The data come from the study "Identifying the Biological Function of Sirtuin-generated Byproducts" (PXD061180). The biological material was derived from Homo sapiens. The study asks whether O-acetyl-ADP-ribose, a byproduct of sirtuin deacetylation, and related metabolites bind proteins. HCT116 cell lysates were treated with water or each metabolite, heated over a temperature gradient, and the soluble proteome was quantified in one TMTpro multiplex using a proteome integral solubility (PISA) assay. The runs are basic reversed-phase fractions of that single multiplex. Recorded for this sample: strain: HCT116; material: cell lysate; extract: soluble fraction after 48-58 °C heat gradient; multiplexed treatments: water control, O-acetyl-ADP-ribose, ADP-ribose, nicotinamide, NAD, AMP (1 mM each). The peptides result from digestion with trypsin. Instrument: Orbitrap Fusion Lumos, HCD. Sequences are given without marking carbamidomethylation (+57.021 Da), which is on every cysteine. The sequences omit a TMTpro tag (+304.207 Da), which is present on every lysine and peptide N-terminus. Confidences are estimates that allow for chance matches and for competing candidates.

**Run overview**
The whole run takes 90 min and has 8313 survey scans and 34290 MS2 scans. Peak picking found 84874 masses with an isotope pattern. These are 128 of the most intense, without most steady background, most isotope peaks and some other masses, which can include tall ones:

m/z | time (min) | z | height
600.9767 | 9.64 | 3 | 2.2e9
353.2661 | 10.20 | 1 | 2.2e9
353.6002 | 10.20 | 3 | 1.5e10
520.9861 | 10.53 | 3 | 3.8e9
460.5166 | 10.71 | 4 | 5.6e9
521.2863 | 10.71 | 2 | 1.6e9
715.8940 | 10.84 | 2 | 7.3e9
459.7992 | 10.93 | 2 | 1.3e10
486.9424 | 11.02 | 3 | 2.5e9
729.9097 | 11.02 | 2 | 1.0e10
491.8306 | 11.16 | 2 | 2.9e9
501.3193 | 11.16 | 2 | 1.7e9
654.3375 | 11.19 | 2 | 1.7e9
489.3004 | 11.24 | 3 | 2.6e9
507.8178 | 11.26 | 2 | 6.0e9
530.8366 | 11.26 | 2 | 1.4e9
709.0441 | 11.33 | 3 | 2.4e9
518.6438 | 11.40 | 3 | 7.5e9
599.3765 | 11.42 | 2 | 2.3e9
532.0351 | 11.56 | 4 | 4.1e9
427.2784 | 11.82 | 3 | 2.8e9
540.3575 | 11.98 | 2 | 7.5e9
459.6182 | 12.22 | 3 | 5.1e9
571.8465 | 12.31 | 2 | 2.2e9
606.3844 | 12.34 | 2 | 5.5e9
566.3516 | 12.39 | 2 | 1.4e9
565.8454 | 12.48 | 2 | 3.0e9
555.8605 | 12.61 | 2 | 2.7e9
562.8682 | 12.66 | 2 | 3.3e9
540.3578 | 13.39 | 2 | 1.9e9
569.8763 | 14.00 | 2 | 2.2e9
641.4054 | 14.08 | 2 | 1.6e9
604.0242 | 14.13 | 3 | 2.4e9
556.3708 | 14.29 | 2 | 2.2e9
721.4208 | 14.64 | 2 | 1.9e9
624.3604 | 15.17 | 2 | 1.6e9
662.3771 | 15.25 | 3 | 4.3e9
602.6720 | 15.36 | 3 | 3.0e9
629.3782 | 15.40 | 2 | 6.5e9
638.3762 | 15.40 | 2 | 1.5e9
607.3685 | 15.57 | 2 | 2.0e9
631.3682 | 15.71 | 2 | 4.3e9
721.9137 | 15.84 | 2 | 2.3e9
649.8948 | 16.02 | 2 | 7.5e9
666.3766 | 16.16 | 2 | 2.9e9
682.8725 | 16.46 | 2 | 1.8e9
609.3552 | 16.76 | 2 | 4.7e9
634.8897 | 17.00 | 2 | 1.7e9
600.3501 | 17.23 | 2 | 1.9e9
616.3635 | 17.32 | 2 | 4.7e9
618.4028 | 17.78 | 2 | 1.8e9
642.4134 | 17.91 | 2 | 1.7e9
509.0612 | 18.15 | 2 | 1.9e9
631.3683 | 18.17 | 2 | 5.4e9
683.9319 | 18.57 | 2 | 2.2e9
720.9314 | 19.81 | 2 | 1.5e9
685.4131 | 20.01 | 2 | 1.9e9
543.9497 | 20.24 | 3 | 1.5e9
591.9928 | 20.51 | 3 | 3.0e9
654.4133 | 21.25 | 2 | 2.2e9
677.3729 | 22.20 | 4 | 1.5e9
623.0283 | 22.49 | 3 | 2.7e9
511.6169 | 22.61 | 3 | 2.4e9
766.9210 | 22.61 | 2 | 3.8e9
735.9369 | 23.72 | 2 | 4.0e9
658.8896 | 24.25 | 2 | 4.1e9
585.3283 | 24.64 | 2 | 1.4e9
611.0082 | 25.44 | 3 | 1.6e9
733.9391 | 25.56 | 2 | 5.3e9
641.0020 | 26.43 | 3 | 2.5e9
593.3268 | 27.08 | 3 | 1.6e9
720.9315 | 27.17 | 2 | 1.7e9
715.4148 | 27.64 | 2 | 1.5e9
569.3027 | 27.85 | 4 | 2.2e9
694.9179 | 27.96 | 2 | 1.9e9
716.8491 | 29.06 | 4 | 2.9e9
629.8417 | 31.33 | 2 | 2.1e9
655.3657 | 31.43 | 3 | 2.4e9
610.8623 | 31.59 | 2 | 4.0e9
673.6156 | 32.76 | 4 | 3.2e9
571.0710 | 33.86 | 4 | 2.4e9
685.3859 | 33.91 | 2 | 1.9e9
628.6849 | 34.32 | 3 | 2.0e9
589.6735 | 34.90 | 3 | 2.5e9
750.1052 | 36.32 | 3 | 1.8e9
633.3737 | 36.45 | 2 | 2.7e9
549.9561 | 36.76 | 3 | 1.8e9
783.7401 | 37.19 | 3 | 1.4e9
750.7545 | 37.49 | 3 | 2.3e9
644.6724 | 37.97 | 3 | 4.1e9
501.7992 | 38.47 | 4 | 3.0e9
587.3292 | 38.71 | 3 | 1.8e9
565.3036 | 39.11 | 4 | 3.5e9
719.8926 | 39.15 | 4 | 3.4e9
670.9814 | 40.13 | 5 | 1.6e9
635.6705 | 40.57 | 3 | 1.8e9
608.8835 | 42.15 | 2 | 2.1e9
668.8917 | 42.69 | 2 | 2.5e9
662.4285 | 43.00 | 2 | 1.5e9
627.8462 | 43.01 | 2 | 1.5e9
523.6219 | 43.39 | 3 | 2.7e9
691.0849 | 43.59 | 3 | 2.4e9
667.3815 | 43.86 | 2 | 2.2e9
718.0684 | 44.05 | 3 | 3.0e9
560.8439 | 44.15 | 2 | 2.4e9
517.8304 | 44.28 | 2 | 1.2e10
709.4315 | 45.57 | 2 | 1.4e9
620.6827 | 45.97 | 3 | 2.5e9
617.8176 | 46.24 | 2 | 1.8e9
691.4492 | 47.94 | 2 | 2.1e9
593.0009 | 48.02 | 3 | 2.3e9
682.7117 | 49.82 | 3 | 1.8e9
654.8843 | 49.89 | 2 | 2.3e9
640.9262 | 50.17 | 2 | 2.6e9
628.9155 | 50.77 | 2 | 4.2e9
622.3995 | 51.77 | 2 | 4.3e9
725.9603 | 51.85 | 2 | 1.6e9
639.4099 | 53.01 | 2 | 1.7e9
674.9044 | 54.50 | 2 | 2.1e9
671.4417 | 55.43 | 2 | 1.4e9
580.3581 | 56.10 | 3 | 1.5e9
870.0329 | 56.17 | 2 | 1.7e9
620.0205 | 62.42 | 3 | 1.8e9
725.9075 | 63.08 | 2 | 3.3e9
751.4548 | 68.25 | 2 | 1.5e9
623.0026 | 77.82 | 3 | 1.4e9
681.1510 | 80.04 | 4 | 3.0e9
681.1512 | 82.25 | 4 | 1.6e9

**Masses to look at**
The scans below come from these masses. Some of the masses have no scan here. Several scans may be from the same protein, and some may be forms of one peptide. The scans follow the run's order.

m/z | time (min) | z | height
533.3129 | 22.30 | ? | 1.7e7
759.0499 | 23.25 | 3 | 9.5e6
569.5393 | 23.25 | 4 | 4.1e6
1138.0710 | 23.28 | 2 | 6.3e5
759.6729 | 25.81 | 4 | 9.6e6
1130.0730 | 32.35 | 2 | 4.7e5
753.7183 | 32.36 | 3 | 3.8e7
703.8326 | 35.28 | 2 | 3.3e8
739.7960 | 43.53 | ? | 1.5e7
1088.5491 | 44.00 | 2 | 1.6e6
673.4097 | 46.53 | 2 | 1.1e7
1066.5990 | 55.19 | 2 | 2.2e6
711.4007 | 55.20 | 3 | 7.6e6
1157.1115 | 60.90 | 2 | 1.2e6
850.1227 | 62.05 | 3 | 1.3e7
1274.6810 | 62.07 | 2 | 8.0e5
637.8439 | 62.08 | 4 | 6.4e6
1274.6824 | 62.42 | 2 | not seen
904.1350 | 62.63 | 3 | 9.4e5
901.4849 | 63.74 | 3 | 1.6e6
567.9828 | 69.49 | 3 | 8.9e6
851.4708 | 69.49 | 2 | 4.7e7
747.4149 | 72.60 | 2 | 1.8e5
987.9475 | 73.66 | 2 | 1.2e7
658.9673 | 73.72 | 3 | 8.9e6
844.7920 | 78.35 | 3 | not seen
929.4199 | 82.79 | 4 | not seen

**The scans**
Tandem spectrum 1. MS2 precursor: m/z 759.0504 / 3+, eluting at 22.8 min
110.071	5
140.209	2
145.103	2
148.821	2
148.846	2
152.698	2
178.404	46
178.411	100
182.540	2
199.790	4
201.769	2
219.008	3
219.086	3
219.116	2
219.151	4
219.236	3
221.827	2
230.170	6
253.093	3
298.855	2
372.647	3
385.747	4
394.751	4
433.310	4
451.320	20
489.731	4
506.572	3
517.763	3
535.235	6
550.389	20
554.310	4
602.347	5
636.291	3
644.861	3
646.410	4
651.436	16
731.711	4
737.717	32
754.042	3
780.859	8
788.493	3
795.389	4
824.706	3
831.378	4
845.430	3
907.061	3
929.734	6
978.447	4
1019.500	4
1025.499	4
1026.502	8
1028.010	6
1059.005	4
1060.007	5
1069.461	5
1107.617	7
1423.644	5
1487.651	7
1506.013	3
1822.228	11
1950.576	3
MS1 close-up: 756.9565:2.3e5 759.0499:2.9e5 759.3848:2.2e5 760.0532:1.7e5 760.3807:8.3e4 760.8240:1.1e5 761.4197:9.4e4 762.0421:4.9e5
Peptide candidates:
1. M(ox)VDENCVGFDHTVK - 99%
Annotation:
Imm-H 110.071
y4-H2O^2 385.747
y4^2 394.751
y1-H2O 433.310
y1 451.320
y2 550.389
y7^2 554.310
b3-CH4SO 602.347
y3 651.436
precursor-CH4SO^3 737.717
y4 788.493
b4 795.389
b5-CH4SO 845.430
b6 1069.461
y7 1107.617
b10-CH4SO 1423.644
b10 1487.651

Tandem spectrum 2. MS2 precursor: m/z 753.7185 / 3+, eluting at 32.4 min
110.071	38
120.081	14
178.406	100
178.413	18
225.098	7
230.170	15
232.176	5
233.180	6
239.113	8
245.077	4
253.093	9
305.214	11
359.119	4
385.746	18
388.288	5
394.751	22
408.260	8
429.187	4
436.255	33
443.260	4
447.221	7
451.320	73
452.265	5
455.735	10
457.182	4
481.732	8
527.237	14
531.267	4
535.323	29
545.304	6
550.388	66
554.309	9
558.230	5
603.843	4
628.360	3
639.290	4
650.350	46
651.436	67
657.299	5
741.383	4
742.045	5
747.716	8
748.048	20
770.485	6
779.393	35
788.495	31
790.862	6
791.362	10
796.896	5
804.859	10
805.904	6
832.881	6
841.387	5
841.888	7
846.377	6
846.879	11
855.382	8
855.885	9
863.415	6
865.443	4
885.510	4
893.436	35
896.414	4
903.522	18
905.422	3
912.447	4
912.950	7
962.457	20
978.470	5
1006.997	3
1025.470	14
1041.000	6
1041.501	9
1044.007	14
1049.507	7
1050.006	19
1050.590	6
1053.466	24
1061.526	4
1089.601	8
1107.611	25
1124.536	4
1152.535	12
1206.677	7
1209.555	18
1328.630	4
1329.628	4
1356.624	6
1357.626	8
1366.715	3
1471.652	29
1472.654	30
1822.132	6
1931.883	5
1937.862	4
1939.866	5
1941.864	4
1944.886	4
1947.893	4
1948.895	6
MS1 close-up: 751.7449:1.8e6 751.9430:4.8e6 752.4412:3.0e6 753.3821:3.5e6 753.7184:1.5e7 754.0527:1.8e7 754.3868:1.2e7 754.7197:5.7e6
Against scan 1, this peptide measures about 16.00 Da lighter. Shared peaks include scan 1's y1, y2, y3, y4, y4^2, y7 and y7^2. Shifted by that mass: scan 1's b4 to 779.393, b6 to 1053.466, b10 to 1471.652.
Peptide candidates:
1. MVDENCVGFDHTVK - 99%
Annotation:
Imm-H 110.071
Imm-F 120.081
int(DH-CO) 225.098
int(HT) 239.113
int(DE) 245.077
int(DH) 253.093
whole tag 305.214
int(DEN) 359.119
y4-H2O^2 385.746
y4^2 394.751
a1 408.260
b1 436.255
y5-H2O^2 443.260
y1 451.320
y5^2 452.265
int(GFDH) 457.182
b2 535.323
y7-H2O^2 545.304
y2 550.388
y7^2 554.309
y8^2 603.843
b3 650.350
y3 651.436
precursor-H2O^3 747.716
precursor-NH3^3 748.048
y4-H2O 770.485
b4 779.393
y4 788.495
y11-NH3^2 796.896
b11^2 804.859
b12-H2O^2 846.377
b12-H2O^2 13C 846.879
b12^2 855.382
b12^2 13C 855.885
a5 865.443
y5-H2O 885.510
b5 893.436
y5 903.522
y13^2 912.447
y13^2 13C 912.950
a6 1025.470
y6 1050.590
b6 1053.466
y7-H2O 1089.601
y7 1107.611
a7 1124.536
b7 1152.535
y8 1206.677
b8 1209.555
a9 1328.630
a9 13C 1329.628
b9 1356.624
b9 13C 1357.626
y9 1366.715
b10 1471.652
b10 13C 1472.654

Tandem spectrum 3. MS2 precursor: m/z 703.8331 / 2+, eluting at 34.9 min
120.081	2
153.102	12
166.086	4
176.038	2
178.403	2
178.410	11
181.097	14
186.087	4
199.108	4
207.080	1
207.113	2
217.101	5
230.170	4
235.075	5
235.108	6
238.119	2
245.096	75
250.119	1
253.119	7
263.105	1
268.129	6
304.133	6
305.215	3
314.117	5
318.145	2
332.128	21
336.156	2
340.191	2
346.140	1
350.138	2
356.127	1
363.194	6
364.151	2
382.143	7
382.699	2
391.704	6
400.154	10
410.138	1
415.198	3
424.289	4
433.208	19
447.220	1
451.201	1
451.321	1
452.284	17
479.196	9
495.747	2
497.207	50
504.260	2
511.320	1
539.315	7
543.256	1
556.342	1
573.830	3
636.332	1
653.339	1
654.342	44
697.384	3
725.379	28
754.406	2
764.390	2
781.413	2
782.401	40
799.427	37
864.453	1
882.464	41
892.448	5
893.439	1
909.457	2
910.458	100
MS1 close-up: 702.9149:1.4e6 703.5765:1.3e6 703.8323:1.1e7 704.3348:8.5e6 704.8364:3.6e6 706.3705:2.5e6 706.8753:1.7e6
Peptide candidates:
1. FSDAGQPM(ox)SF - 99%
Annotation:
Imm-F 120.081
y1 166.086
int(GQ) 186.087
int(M(ox)S-CO) 207.080
int(PM(ox)-CO) 217.101
int(M(ox)S) 235.075
y2-H2O 235.108
int(PM(ox)) 245.096
y2 253.119
whole tag 305.215
int(PM(ox)S-H2O) 314.117
int(PM(ox)S) 332.128
y3-CH4SO 336.156
y3-H2O 382.143
y3 400.154
a1 424.289
y4-CH4SO 433.208
b1 452.284
y4-H2O 479.196
y4 497.207
a2 511.320
b2 539.315
b3-H2O 636.332
b3 654.342
a4 697.384
b4 725.379
a5 754.406
b5-H2O 764.390
b5 782.401
a6 882.464
b6-H2O 892.448
b6-NH3 893.439
b6 910.458

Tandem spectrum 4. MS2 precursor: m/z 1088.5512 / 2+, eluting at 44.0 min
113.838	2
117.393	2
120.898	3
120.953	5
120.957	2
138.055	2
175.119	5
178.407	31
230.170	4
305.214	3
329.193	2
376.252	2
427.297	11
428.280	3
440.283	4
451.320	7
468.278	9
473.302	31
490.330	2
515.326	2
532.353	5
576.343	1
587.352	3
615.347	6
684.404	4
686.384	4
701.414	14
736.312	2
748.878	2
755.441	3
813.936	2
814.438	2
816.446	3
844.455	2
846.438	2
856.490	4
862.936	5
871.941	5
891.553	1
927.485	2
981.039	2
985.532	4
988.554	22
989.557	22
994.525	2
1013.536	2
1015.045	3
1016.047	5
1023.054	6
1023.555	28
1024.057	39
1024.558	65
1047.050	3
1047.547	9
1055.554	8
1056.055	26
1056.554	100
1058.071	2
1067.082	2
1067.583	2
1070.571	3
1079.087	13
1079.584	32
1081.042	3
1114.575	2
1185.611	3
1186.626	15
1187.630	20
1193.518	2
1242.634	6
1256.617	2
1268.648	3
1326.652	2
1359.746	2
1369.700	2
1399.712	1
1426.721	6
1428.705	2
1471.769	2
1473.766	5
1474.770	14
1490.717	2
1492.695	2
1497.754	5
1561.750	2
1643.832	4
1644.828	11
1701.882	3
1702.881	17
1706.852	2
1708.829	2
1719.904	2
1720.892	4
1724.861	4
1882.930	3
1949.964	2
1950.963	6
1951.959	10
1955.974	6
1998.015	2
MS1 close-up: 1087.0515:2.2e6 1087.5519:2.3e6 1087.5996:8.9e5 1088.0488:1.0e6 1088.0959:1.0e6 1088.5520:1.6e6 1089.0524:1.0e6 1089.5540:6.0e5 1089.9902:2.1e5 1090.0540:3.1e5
Peptide candidates:
1. YFAGTM(ox)AEETAPAVLER - 90%
Annotation:
y1 175.119
whole tag 305.214
a1 440.283
b1 468.278
y5 587.352
b2 615.347
y6 684.404
b3 686.384
y7 755.441
b5 844.455
y8 856.490
b6-CH4SO 927.485
y9 985.532
precursor-CH4SO^2 1056.554
y10 1114.575
y11 1185.611
b9-CH4SO 1256.617
y12-CH4SO 1268.648
y13-CH4SO 1369.700
y14-CH4SO 1426.721
b11-CH4SO 1428.705
y14 1490.717
b11 1492.695
y15-CH4SO 1497.754
y15 1561.750
y16-CH4SO 1644.828
y16 1708.829

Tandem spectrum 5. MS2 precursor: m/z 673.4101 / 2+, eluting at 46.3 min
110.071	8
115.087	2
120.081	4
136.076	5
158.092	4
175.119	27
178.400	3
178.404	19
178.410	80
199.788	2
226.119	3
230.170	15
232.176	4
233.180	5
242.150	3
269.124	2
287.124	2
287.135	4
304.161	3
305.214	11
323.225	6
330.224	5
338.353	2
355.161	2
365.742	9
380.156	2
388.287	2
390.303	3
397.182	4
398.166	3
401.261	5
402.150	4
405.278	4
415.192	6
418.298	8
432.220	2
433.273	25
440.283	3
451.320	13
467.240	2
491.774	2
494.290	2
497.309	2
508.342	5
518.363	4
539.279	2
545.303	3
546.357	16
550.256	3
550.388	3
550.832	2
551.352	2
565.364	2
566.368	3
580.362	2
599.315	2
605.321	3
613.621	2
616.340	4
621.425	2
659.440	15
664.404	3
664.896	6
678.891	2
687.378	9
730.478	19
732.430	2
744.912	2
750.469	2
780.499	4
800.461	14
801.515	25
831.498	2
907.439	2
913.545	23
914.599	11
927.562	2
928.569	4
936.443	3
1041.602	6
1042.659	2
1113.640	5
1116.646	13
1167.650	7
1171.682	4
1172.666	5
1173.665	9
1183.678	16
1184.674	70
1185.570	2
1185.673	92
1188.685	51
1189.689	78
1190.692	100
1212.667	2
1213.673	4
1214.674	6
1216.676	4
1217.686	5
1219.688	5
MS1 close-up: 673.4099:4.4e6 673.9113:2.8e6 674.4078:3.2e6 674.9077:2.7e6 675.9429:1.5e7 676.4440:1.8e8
Peptide candidates:
1. QILAALQER - 99%
Annotation:
y1-NH3 158.092
y1 175.119
y2-NH3 287.135
y2 304.161
whole tag 305.214
a1 405.278
y3-NH3 415.192
y3 432.220
b1 433.273
a2 518.363
y4 545.303
b2 546.357
y5-NH3 599.315
y5 616.340
b3 659.440
precursor-H2O^2 664.404
precursor-NH3^2 664.896
y6 687.378
b4 730.478
y7 800.461
b5 801.515
y8 913.545
b6 914.599
b7 1042.659

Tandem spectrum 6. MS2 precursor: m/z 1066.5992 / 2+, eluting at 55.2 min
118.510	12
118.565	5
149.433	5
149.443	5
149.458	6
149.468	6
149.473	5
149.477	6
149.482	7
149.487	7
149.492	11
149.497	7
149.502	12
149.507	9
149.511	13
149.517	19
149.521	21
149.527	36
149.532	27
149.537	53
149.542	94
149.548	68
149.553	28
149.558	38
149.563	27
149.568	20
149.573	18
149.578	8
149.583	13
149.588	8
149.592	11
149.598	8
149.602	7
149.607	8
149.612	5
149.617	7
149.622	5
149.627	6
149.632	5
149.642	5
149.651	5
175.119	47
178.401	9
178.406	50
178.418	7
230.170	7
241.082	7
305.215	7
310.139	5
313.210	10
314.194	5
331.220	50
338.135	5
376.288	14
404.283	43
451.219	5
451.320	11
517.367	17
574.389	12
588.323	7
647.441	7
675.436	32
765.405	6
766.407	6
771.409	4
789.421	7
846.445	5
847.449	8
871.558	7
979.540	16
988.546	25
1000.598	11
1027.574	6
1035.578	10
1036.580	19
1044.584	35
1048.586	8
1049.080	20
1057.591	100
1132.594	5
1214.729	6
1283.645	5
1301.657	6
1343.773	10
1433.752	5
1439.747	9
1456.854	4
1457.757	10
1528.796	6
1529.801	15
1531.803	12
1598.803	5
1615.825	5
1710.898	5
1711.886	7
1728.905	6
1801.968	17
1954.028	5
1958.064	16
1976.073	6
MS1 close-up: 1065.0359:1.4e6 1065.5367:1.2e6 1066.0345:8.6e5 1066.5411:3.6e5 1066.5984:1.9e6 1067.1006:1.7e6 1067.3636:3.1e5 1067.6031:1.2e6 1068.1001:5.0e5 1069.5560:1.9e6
Peptide candidates:
1. VLGTPVETIELTEDRR - 99%
Annotation:
y1 175.119
whole tag 305.215
y2-H2O 313.210
y2-NH3 314.194
y2 331.220
a1 376.288
b1 404.283
b2 517.367
b3 574.389
a4 647.441
b4 675.436
y6-H2O 771.409
y6 789.421
b6 871.558
b15^2 979.540
b7 1000.598
precursor-H2O^2 1057.591
y9 1132.594
b9 1214.729
b10 1343.773
y12-H2O 1439.747
b11 1456.854
y12 1457.757
y14-NH3 1598.803
y14 1615.825
y15-H2O 1710.898
y15-NH3 1711.886
y15 1728.905
b14 1801.968
b15 1958.064

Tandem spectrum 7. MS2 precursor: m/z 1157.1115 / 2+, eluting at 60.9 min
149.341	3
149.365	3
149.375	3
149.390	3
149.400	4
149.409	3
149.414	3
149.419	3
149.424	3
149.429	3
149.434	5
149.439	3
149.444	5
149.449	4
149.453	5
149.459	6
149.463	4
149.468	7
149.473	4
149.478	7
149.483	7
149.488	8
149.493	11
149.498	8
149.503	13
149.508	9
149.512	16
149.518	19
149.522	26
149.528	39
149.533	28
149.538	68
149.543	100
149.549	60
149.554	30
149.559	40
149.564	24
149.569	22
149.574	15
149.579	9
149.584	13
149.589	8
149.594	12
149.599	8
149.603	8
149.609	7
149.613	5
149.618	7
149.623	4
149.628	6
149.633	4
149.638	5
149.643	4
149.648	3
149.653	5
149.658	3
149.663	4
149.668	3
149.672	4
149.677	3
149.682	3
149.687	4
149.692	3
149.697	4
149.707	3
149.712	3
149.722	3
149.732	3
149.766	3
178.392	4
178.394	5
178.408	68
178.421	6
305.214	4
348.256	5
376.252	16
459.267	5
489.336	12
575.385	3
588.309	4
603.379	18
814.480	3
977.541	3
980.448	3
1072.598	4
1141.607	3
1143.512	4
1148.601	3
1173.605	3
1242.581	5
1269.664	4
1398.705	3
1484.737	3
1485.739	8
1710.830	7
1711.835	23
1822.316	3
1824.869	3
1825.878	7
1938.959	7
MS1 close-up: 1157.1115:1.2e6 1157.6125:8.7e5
Peptide candidates:
1. ALNPESEQYYIIEVNAR - 65%
Annotation:
whole tag 305.214
a1 348.256
b1 376.252
y4 459.267
b2 489.336
a3 575.385
y5 588.309
b3 603.379
y7 814.480
y8 977.541
precursor-NH3^2 1148.601
b8 1173.605
y12 1484.737
y14 1710.830
y15 1824.869

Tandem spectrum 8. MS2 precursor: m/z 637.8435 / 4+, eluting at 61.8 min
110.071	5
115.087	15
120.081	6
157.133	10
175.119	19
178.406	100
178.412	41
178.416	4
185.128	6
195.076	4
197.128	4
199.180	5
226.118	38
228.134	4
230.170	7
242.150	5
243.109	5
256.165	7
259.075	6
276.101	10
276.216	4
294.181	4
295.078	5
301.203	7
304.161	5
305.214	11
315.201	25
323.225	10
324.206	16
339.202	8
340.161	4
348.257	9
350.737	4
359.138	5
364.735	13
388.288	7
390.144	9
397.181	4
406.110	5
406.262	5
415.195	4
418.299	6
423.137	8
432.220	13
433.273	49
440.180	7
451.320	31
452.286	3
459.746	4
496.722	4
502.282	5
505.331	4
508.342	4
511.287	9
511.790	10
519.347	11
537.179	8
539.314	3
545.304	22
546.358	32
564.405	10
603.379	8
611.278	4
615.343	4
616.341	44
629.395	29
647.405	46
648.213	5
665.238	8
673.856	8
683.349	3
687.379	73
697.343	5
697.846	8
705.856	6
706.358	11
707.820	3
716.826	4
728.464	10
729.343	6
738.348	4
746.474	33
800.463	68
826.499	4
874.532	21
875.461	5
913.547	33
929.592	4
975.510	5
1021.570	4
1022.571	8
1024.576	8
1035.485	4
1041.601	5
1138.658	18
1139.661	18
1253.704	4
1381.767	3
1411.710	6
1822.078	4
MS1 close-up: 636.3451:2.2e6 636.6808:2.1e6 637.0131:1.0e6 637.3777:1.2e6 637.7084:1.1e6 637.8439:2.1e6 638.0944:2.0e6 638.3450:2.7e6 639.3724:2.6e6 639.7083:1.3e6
Relative to scan 5, this peptide measures about 1202.54 Da heavier. Recurring here: scan 5's y1, y2, y3, y4, y5, y6, y7 and y8.
Peptide candidates:
1. QLTVQM(ox)M(ox)QNPQILAALQER - 99%
Annotation:
int(LA-CO) 157.133
y1 175.119
int(LA) 185.128
int(PQ) 226.118
int(VQ) 228.134
int(QI) 242.150
int(QN) 243.109
int(LAA) 256.165
int(QM(ox)) 276.101
int(M(ox)M(ox)) 295.078
y2 304.161
whole tag 305.214
int(PQI) 339.202
int(QNP) 340.161
int(M(ox)QN) 390.144
y3-NH3 415.195
int(QM(ox)M(ox)) 423.137
y3 432.220
b1 433.273
int(PQIL) 452.286
int(M(ox)M(ox)QN) 537.179
y4 545.304
b2 546.358
y5 616.341
b3-H2O 629.395
b3 647.405
y6 687.379
b4-H2O 728.464
b4 746.474
y7 800.463
b5 874.532
y8 913.547
b6 1021.570
y9-NH3 1024.576
y9 1041.601
y10 1138.658
y10 13C 1139.661

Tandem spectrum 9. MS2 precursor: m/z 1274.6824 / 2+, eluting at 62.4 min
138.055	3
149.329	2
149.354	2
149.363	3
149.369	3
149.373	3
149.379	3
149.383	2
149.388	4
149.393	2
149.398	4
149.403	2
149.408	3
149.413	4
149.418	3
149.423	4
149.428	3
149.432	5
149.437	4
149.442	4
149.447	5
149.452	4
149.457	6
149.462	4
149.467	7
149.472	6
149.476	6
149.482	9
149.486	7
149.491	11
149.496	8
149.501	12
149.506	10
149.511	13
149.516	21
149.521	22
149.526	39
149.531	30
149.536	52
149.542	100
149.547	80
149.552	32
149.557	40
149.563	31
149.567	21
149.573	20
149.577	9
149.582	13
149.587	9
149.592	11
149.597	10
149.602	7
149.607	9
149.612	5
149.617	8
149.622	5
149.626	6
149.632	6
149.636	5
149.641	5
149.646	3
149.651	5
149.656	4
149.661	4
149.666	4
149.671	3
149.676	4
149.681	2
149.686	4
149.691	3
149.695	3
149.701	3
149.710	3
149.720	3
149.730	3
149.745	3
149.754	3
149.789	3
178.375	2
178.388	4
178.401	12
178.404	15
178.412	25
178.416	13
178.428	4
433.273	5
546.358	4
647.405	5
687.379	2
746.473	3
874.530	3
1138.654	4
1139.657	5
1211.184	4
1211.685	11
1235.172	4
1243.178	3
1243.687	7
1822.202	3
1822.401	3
The same neutral mass as scan 8, at another charge. Recurring here: that scan's b1, b2, b3, b4, b5, y6 and y10.
Peptide candidates:
1. QLTVQM(ox)M(ox)QNPQILAALQER - 90%
Annotation:
b1 433.273
b2 546.358
b3 647.405
y6 687.379
b4 746.473
b5 874.530
y10 1138.654
y10 13C 1139.657

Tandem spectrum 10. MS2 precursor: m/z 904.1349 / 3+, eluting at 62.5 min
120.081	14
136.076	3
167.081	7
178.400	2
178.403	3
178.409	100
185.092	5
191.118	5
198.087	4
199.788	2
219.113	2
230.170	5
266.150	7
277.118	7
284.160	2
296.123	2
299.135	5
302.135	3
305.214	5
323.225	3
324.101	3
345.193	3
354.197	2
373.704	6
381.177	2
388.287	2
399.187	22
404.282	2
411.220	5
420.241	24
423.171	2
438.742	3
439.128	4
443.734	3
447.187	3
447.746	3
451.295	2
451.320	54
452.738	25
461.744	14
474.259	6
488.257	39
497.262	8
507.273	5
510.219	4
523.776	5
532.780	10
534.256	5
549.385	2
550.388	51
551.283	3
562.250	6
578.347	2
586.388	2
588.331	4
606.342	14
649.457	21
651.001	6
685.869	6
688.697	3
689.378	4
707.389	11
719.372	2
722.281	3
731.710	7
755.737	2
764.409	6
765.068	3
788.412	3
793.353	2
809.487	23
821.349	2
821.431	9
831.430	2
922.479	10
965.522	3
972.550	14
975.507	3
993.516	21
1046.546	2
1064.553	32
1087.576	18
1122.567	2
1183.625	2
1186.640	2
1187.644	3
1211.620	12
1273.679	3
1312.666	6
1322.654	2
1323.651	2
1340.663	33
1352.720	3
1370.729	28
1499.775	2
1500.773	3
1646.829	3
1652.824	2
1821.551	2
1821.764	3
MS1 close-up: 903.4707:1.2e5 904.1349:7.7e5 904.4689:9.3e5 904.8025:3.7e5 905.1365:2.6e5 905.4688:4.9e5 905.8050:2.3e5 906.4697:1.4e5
Peptide candidates:
1. N(deam)SVTGGTAAFEPSVDYCVVK - 99%
Annotation:
Imm-F 120.081
Imm-Y 136.076
int(PS-H2O) 167.081
int(PS) 185.092
int(AF-CO) 191.118
int(AF) 219.113
int(PSV-H2O) 266.150
int(FE) 277.118
int(PSV) 284.160
int(SVD) 302.135
whole tag 305.214
int(YC) 324.101
int(PSVD) 399.187
b1 420.241
int(YCV) 423.171
int(DYC) 439.128
y1 451.320
b2 507.273
y2 550.388
int(PSVDY) 562.250
a3 578.347
b3-H2O 588.331
b3 606.342
y3 649.457
y9^2 685.869
b4-H2O 689.378
b4 707.389
int(PSVDYC) 722.281
b5 764.409
y4 809.487
b6 821.431
b7 922.479
a8 965.522
y5 972.550
b8-H2O 975.507
b8 993.516
b9-H2O 1046.546
b9 1064.553
y6 1087.576
a10 1183.625
y7 1186.640
y7 13C 1187.644
b10 1211.620
y8 1273.679
a11 1312.666
b11-H2O 1322.654
b11-H2O 13C 1323.651
b11 1340.663
y9-H2O 1352.720
y9 1370.729
y10 1499.775
y10 13C 1500.773
y11 1646.829

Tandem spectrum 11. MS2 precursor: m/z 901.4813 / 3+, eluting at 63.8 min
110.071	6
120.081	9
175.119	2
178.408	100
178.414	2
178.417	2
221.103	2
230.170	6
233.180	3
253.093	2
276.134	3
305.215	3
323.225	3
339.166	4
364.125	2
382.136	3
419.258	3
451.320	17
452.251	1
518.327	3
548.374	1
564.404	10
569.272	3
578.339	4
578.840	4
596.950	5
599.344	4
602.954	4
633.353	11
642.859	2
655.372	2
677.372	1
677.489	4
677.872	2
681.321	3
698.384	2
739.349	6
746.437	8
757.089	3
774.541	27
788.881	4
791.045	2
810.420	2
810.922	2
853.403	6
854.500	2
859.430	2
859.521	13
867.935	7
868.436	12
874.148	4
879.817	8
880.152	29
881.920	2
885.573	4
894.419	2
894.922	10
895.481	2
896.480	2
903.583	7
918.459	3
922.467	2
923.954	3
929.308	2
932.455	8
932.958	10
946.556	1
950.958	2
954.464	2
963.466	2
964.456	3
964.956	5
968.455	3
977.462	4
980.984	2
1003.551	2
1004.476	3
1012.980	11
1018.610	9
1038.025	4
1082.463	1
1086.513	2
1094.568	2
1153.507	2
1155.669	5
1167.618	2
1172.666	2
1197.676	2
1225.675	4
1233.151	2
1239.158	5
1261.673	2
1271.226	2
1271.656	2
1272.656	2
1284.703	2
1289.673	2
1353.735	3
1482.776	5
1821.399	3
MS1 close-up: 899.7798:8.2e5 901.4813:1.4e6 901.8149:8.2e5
Peptide candidates:
1. NVDLLSDM(ox)VQ(-nh3)EHDEPILK - 75%
Annotation:
Imm-H 110.071
whole tag 305.215
int(EHD-H2O) 364.125
int(EHD) 382.136
b1 419.258
y1 451.320
b2 518.327
y2 564.404
y7^2 578.339
y7^2 13C 578.840
b3 633.353
y8^2 642.859
y3 677.489
b4 746.437
y4 774.541
b5 859.521
precursor-CH4SO^3 880.152
y5-H2O 885.573
precursor-H2O^3 895.481
y5 903.583
b6 946.556
b14^2 964.956
b15-H2O^2 1004.476
y6 1018.610
y7 1155.669
y8 1284.703
b9-H2O 1289.673

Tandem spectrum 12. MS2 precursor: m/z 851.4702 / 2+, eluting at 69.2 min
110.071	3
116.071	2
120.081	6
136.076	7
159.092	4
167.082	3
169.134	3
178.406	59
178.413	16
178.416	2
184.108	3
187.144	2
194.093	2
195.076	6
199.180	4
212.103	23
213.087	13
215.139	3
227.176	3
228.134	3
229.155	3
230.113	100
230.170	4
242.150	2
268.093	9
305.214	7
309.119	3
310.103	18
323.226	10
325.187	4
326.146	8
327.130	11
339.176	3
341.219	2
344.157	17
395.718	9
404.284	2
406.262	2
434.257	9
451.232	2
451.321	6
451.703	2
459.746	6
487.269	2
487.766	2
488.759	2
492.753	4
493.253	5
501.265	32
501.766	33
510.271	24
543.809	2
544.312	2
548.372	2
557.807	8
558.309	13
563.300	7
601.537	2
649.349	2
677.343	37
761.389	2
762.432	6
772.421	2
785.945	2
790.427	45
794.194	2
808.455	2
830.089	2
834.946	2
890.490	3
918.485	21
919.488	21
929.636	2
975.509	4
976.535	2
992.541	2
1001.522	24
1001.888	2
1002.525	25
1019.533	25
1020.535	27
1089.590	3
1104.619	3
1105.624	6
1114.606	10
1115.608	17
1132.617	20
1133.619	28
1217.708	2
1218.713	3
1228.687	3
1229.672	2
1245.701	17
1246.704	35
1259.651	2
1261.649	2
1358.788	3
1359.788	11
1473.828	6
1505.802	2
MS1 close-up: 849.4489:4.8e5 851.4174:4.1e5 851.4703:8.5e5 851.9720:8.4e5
Peptide candidates:
1. EENIQTLLINPN - 99%
Annotation:
int(TL-CO) 187.144
int(LL-CO) 199.180
y2-H2O 212.103
y2-NH3 213.087
int(TL) 215.139
int(LL) 227.176
int(NI) 228.134
y2 230.113
int(IQ) 242.150
whole tag 305.214
int(INP) 325.187
y3-H2O 326.146
y3-NH3 327.130
int(LIN) 341.219
y3 344.157
a1 406.262
b1 434.257
b2 563.300
a3 649.349
b3 677.343
a4 762.432
b4-H2O 772.421
b4 790.427
a5 890.490
b5 918.485
b5 13C 919.488
b6-H2O 1001.522
b6-H2O 13C 1002.525
b6 1019.533
b6 13C 1020.535
a7 1104.619
b7-H2O 1114.606
b7 1132.617
b7 13C 1133.619
a8 1217.708
a8 13C 1218.713
b8 1245.701
b9 1358.788

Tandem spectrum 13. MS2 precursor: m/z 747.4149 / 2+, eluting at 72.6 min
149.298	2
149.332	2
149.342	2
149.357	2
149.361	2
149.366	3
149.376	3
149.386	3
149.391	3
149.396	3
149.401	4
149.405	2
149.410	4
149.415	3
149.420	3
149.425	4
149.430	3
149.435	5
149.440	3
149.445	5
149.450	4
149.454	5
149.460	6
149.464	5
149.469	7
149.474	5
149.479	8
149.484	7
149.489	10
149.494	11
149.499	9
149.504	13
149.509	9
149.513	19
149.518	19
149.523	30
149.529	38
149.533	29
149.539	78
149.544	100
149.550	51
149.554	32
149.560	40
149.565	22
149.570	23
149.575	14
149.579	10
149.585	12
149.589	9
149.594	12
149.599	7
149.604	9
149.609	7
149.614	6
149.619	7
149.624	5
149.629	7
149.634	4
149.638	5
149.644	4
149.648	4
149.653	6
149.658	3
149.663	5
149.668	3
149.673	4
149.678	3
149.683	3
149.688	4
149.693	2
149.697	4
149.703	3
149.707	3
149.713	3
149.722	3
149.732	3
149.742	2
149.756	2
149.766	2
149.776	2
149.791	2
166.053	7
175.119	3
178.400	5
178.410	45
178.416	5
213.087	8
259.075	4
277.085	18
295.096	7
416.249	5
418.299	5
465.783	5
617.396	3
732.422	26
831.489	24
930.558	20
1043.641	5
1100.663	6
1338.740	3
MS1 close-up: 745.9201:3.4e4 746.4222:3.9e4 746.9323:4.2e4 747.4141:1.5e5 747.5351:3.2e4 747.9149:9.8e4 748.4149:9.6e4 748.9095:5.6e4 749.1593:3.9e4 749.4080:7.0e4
Peptide candidates:
1. LAGADVVLGVEM(ox) - 90%
Annotation:
y1 166.053
y2-H2O 277.085
y2 295.096
b1 418.299
b4 617.396
b5 732.422
b6 831.489
b7 930.558
b8 1043.641
b9 1100.663

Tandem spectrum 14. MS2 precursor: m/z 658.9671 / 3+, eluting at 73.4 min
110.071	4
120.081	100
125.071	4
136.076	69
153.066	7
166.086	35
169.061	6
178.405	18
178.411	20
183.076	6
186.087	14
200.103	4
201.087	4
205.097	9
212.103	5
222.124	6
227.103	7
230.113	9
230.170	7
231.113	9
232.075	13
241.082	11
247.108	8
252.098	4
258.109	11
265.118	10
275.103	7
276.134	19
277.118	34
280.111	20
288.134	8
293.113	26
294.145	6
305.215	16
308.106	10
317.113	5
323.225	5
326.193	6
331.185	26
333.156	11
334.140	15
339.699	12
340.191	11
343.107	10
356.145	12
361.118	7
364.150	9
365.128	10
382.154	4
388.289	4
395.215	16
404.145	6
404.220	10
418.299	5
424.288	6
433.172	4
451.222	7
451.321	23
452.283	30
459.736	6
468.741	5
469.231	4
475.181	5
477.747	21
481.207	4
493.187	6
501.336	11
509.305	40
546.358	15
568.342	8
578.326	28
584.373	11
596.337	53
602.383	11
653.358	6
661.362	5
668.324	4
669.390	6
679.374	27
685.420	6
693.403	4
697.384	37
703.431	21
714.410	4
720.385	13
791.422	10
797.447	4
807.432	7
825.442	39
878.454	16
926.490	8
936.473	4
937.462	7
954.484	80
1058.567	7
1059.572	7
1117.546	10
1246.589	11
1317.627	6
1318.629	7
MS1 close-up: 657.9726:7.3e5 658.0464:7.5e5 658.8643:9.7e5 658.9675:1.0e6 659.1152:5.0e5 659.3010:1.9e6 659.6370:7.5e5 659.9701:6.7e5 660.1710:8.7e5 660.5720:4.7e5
Peptide candidates:
1. FGSTQEYEACFGQF - 99%
Annotation:
Imm-F 120.081
Imm-Y 136.076
y1 166.086
int(EA-H2O) 183.076
int(GQ) 186.087
int(EA) 201.087
int(FG) 205.097
int(TQ-H2O) 212.103
int(TQ) 230.113
int(AC) 232.075
int(QE) 258.109
int(EY-CO) 265.118
int(EY-H2O) 275.103
y2-H2O 276.134
y2-NH3 277.118
int(CF-CO) 280.111
int(EY) 293.113
y2 294.145
whole tag 305.215
int(CF) 308.106
y3-H2O 333.156
y3-NH3 334.140
int(EAC-H2O) 343.107
int(EAC) 361.118
int(YEA) 364.150
int(CFG) 365.128
a1 424.288
b1 452.283
y4-NH3 481.207
int(CFGQ) 493.187
b2 509.305
a3 568.342
b3-H2O 578.326
b3 596.337
a4 669.390
b4-H2O 679.374
b4 697.384
a5 797.447
b5-H2O 807.432
b5 825.442
a6 926.490
b6-H2O 936.473
b6-NH3 937.462
b6 954.484
b7 1117.546
b8 1246.589
b9 1317.627
b9 13C 1318.629

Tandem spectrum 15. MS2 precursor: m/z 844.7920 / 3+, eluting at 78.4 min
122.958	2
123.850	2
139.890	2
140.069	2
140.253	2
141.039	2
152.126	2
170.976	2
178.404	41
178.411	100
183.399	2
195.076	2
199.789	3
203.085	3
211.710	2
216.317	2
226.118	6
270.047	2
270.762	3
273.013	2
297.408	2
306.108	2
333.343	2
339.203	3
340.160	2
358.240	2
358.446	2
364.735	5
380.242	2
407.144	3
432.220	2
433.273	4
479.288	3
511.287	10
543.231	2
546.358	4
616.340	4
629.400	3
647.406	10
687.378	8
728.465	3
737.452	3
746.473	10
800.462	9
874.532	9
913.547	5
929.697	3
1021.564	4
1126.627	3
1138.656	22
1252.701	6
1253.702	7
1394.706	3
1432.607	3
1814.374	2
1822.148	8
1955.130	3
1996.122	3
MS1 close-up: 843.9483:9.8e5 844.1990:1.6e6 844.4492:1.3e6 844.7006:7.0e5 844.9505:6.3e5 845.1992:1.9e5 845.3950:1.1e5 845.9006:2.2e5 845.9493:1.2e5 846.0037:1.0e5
Relative to scan 8, this peptide measures about 15.99 Da lighter. The peaks in common include that scan's b5, b6, y3, y5, y6, y7, y8 and y10.
Peptide candidates:
1. QLTVQM(ox)MQNPQILAALQER - 99%
Annotation:
int(PQI) 339.203
int(QNP) 340.160
int(QM(ox)M) 407.144
y3 432.220
b1 433.273
b2 546.358
y5 616.340
b3-H2O 629.400
b3 647.406
y6 687.378
b4-H2O 728.465
b4 746.473
y7 800.462
b5 874.532
y8 913.547
b6 1021.564
y10 1138.656
y11 1252.701
y11 13C 1253.702
b9 1394.706

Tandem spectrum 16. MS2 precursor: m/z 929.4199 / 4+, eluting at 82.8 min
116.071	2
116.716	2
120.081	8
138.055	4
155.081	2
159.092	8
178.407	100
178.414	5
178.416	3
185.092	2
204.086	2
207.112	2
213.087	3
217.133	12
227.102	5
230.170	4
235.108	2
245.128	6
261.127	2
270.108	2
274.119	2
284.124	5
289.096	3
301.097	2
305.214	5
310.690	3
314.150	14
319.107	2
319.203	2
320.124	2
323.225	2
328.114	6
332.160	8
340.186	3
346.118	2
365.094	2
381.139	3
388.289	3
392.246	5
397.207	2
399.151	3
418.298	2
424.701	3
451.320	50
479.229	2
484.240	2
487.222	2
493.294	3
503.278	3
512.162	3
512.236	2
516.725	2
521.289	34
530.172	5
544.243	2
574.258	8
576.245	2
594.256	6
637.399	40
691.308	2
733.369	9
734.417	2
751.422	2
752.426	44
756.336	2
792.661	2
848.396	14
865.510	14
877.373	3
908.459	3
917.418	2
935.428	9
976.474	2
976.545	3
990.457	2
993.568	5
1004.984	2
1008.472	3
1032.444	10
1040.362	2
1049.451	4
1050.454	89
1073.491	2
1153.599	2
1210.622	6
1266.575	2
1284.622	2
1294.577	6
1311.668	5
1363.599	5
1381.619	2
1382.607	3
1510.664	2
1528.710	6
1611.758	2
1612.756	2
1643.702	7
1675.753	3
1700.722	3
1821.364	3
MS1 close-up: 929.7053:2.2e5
Peptide candidates:
1. SEPDDSDPFSFDGPEIM(ox)GCTGCQIDWK - 99%
Annotation:
Imm-F 120.081
int(GP) 155.081
Imm-W 159.092
int(PD-CO) 185.092
int(FS-CO) 207.112
int(PD) 213.087
int(PF-CO) 217.133
int(EP) 227.102
int(FS) 235.108
int(PF) 245.128
int(IM(ox)) 261.127
int(DGP) 270.108
int(GPE) 284.124
int(CQ) 289.096
int(GCT-H2O) 301.097
whole tag 305.214
y2-NH3^2 310.690
int(PFS-H2O) 314.150
int(GCT) 319.107
y2^2 319.203
int(FDG) 320.124
int(PDD) 328.114
int(PFS) 332.160
int(PEI) 340.186
int(GCQ) 346.118
int(M(ox)GC) 365.094
b1 392.246
int(GPEI) 397.207
int(DGPE) 399.151
y1 451.320
int(PFSF) 479.229
int(PEIM(ox)) 487.222
a2 493.294
b2-H2O 503.278
b2 521.289
int(PDDSD) 530.172
int(PEIM(ox)G) 544.243
int(PFSFD) 594.256
y2 637.399
b4 733.369
y3-H2O 734.417
y3 752.426
b5 848.396
y4 865.510
b6-H2O 917.418
b6 935.428
y5-NH3 976.545
y5 993.568
b7-H2O 1032.444
b7 1050.454
y6 1153.599
y7 1210.622
a9 1266.575
b9 1294.577
y8 1311.668
b10-H2O 1363.599
b10 1381.619
b11-H2O 1510.664
y10 1528.710
y11-CH4SO 1611.758
y11-CH4SO 13C 1612.756
b12 1643.702
y11 1675.753
b13 1700.722

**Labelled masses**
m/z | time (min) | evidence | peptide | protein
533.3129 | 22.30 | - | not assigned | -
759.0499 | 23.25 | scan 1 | M(ox)VDENCVGFDHTVK | CAD
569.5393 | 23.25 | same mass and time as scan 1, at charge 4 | M(ox)VDENCVGFDHTVK | CAD
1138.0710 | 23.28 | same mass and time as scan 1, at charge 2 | M(ox)VDENCVGFDHTVK | CAD
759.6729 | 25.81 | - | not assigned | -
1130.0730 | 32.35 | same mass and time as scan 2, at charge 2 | MVDENCVGFDHTVK | CAD
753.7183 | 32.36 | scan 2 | MVDENCVGFDHTVK | CAD
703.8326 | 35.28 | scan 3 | FSDAGQPM(ox)SF | NAP1L1
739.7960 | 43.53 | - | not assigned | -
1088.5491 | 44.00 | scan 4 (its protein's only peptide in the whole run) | YFAGTM(ox)AEETAPAVLER | RGN (rests on one peptide)
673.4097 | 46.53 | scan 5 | QILAALQER | NAP1L1
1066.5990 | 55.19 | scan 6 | VLGTPVETIELTEDRR | CAD
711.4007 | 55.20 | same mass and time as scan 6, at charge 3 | VLGTPVETIELTEDRR | CAD
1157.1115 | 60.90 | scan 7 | ALNPESEQYYIIEVNAR (uncertain) | CAD, if the peptide is right
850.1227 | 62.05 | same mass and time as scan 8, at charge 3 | QLTVQM(ox)M(ox)QNPQILAALQER | NAP1L1
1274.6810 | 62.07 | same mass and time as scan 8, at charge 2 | QLTVQM(ox)M(ox)QNPQILAALQER | NAP1L1
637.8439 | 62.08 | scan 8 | QLTVQM(ox)M(ox)QNPQILAALQER | NAP1L1
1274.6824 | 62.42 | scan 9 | QLTVQM(ox)M(ox)QNPQILAALQER | NAP1L1
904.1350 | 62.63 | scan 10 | N(deam)SVTGGTAAFEPSVDYCVVK | CAD
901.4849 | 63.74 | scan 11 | NVDLLSDM(ox)VQ(-nh3)EHDEPILK (uncertain) | NAP1L1, if the peptide is right
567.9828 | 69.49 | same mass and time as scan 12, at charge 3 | EENIQTLLINPN | CAD
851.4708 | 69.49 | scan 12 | EENIQTLLINPN | CAD
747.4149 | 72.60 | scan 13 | LAGADVVLGVEM(ox) | CAD
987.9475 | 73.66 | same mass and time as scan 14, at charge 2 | FGSTQEYEACFGQF | CAD
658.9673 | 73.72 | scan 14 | FGSTQEYEACFGQF | CAD
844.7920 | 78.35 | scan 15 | QLTVQM(ox)MQNPQILAALQER | NAP1L1
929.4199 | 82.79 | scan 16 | SEPDDSDPFSFDGPEIM(ox)GCTGCQIDWK | NAP1L1

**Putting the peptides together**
- Scans 1, 2, 6, 10, 12, 13 and 14: 6 peptides of Multifunctional protein CAD (CAD, P27708). These scans cover residues 425-436, 501-516, 720-739, 782-795, 1271-1282 and 2152-2165 of its 2225 residues. Scan 7 may belong here too.
- Scans 3, 5, 8, 9, 15 and 16: 4 peptides of Nucleosome assembly protein 1-like 1 (NAP1L1, P55209). These scans cover residues 37-55, 203-212 and 237-263 of its 391 residues. Scan 11 may belong here too.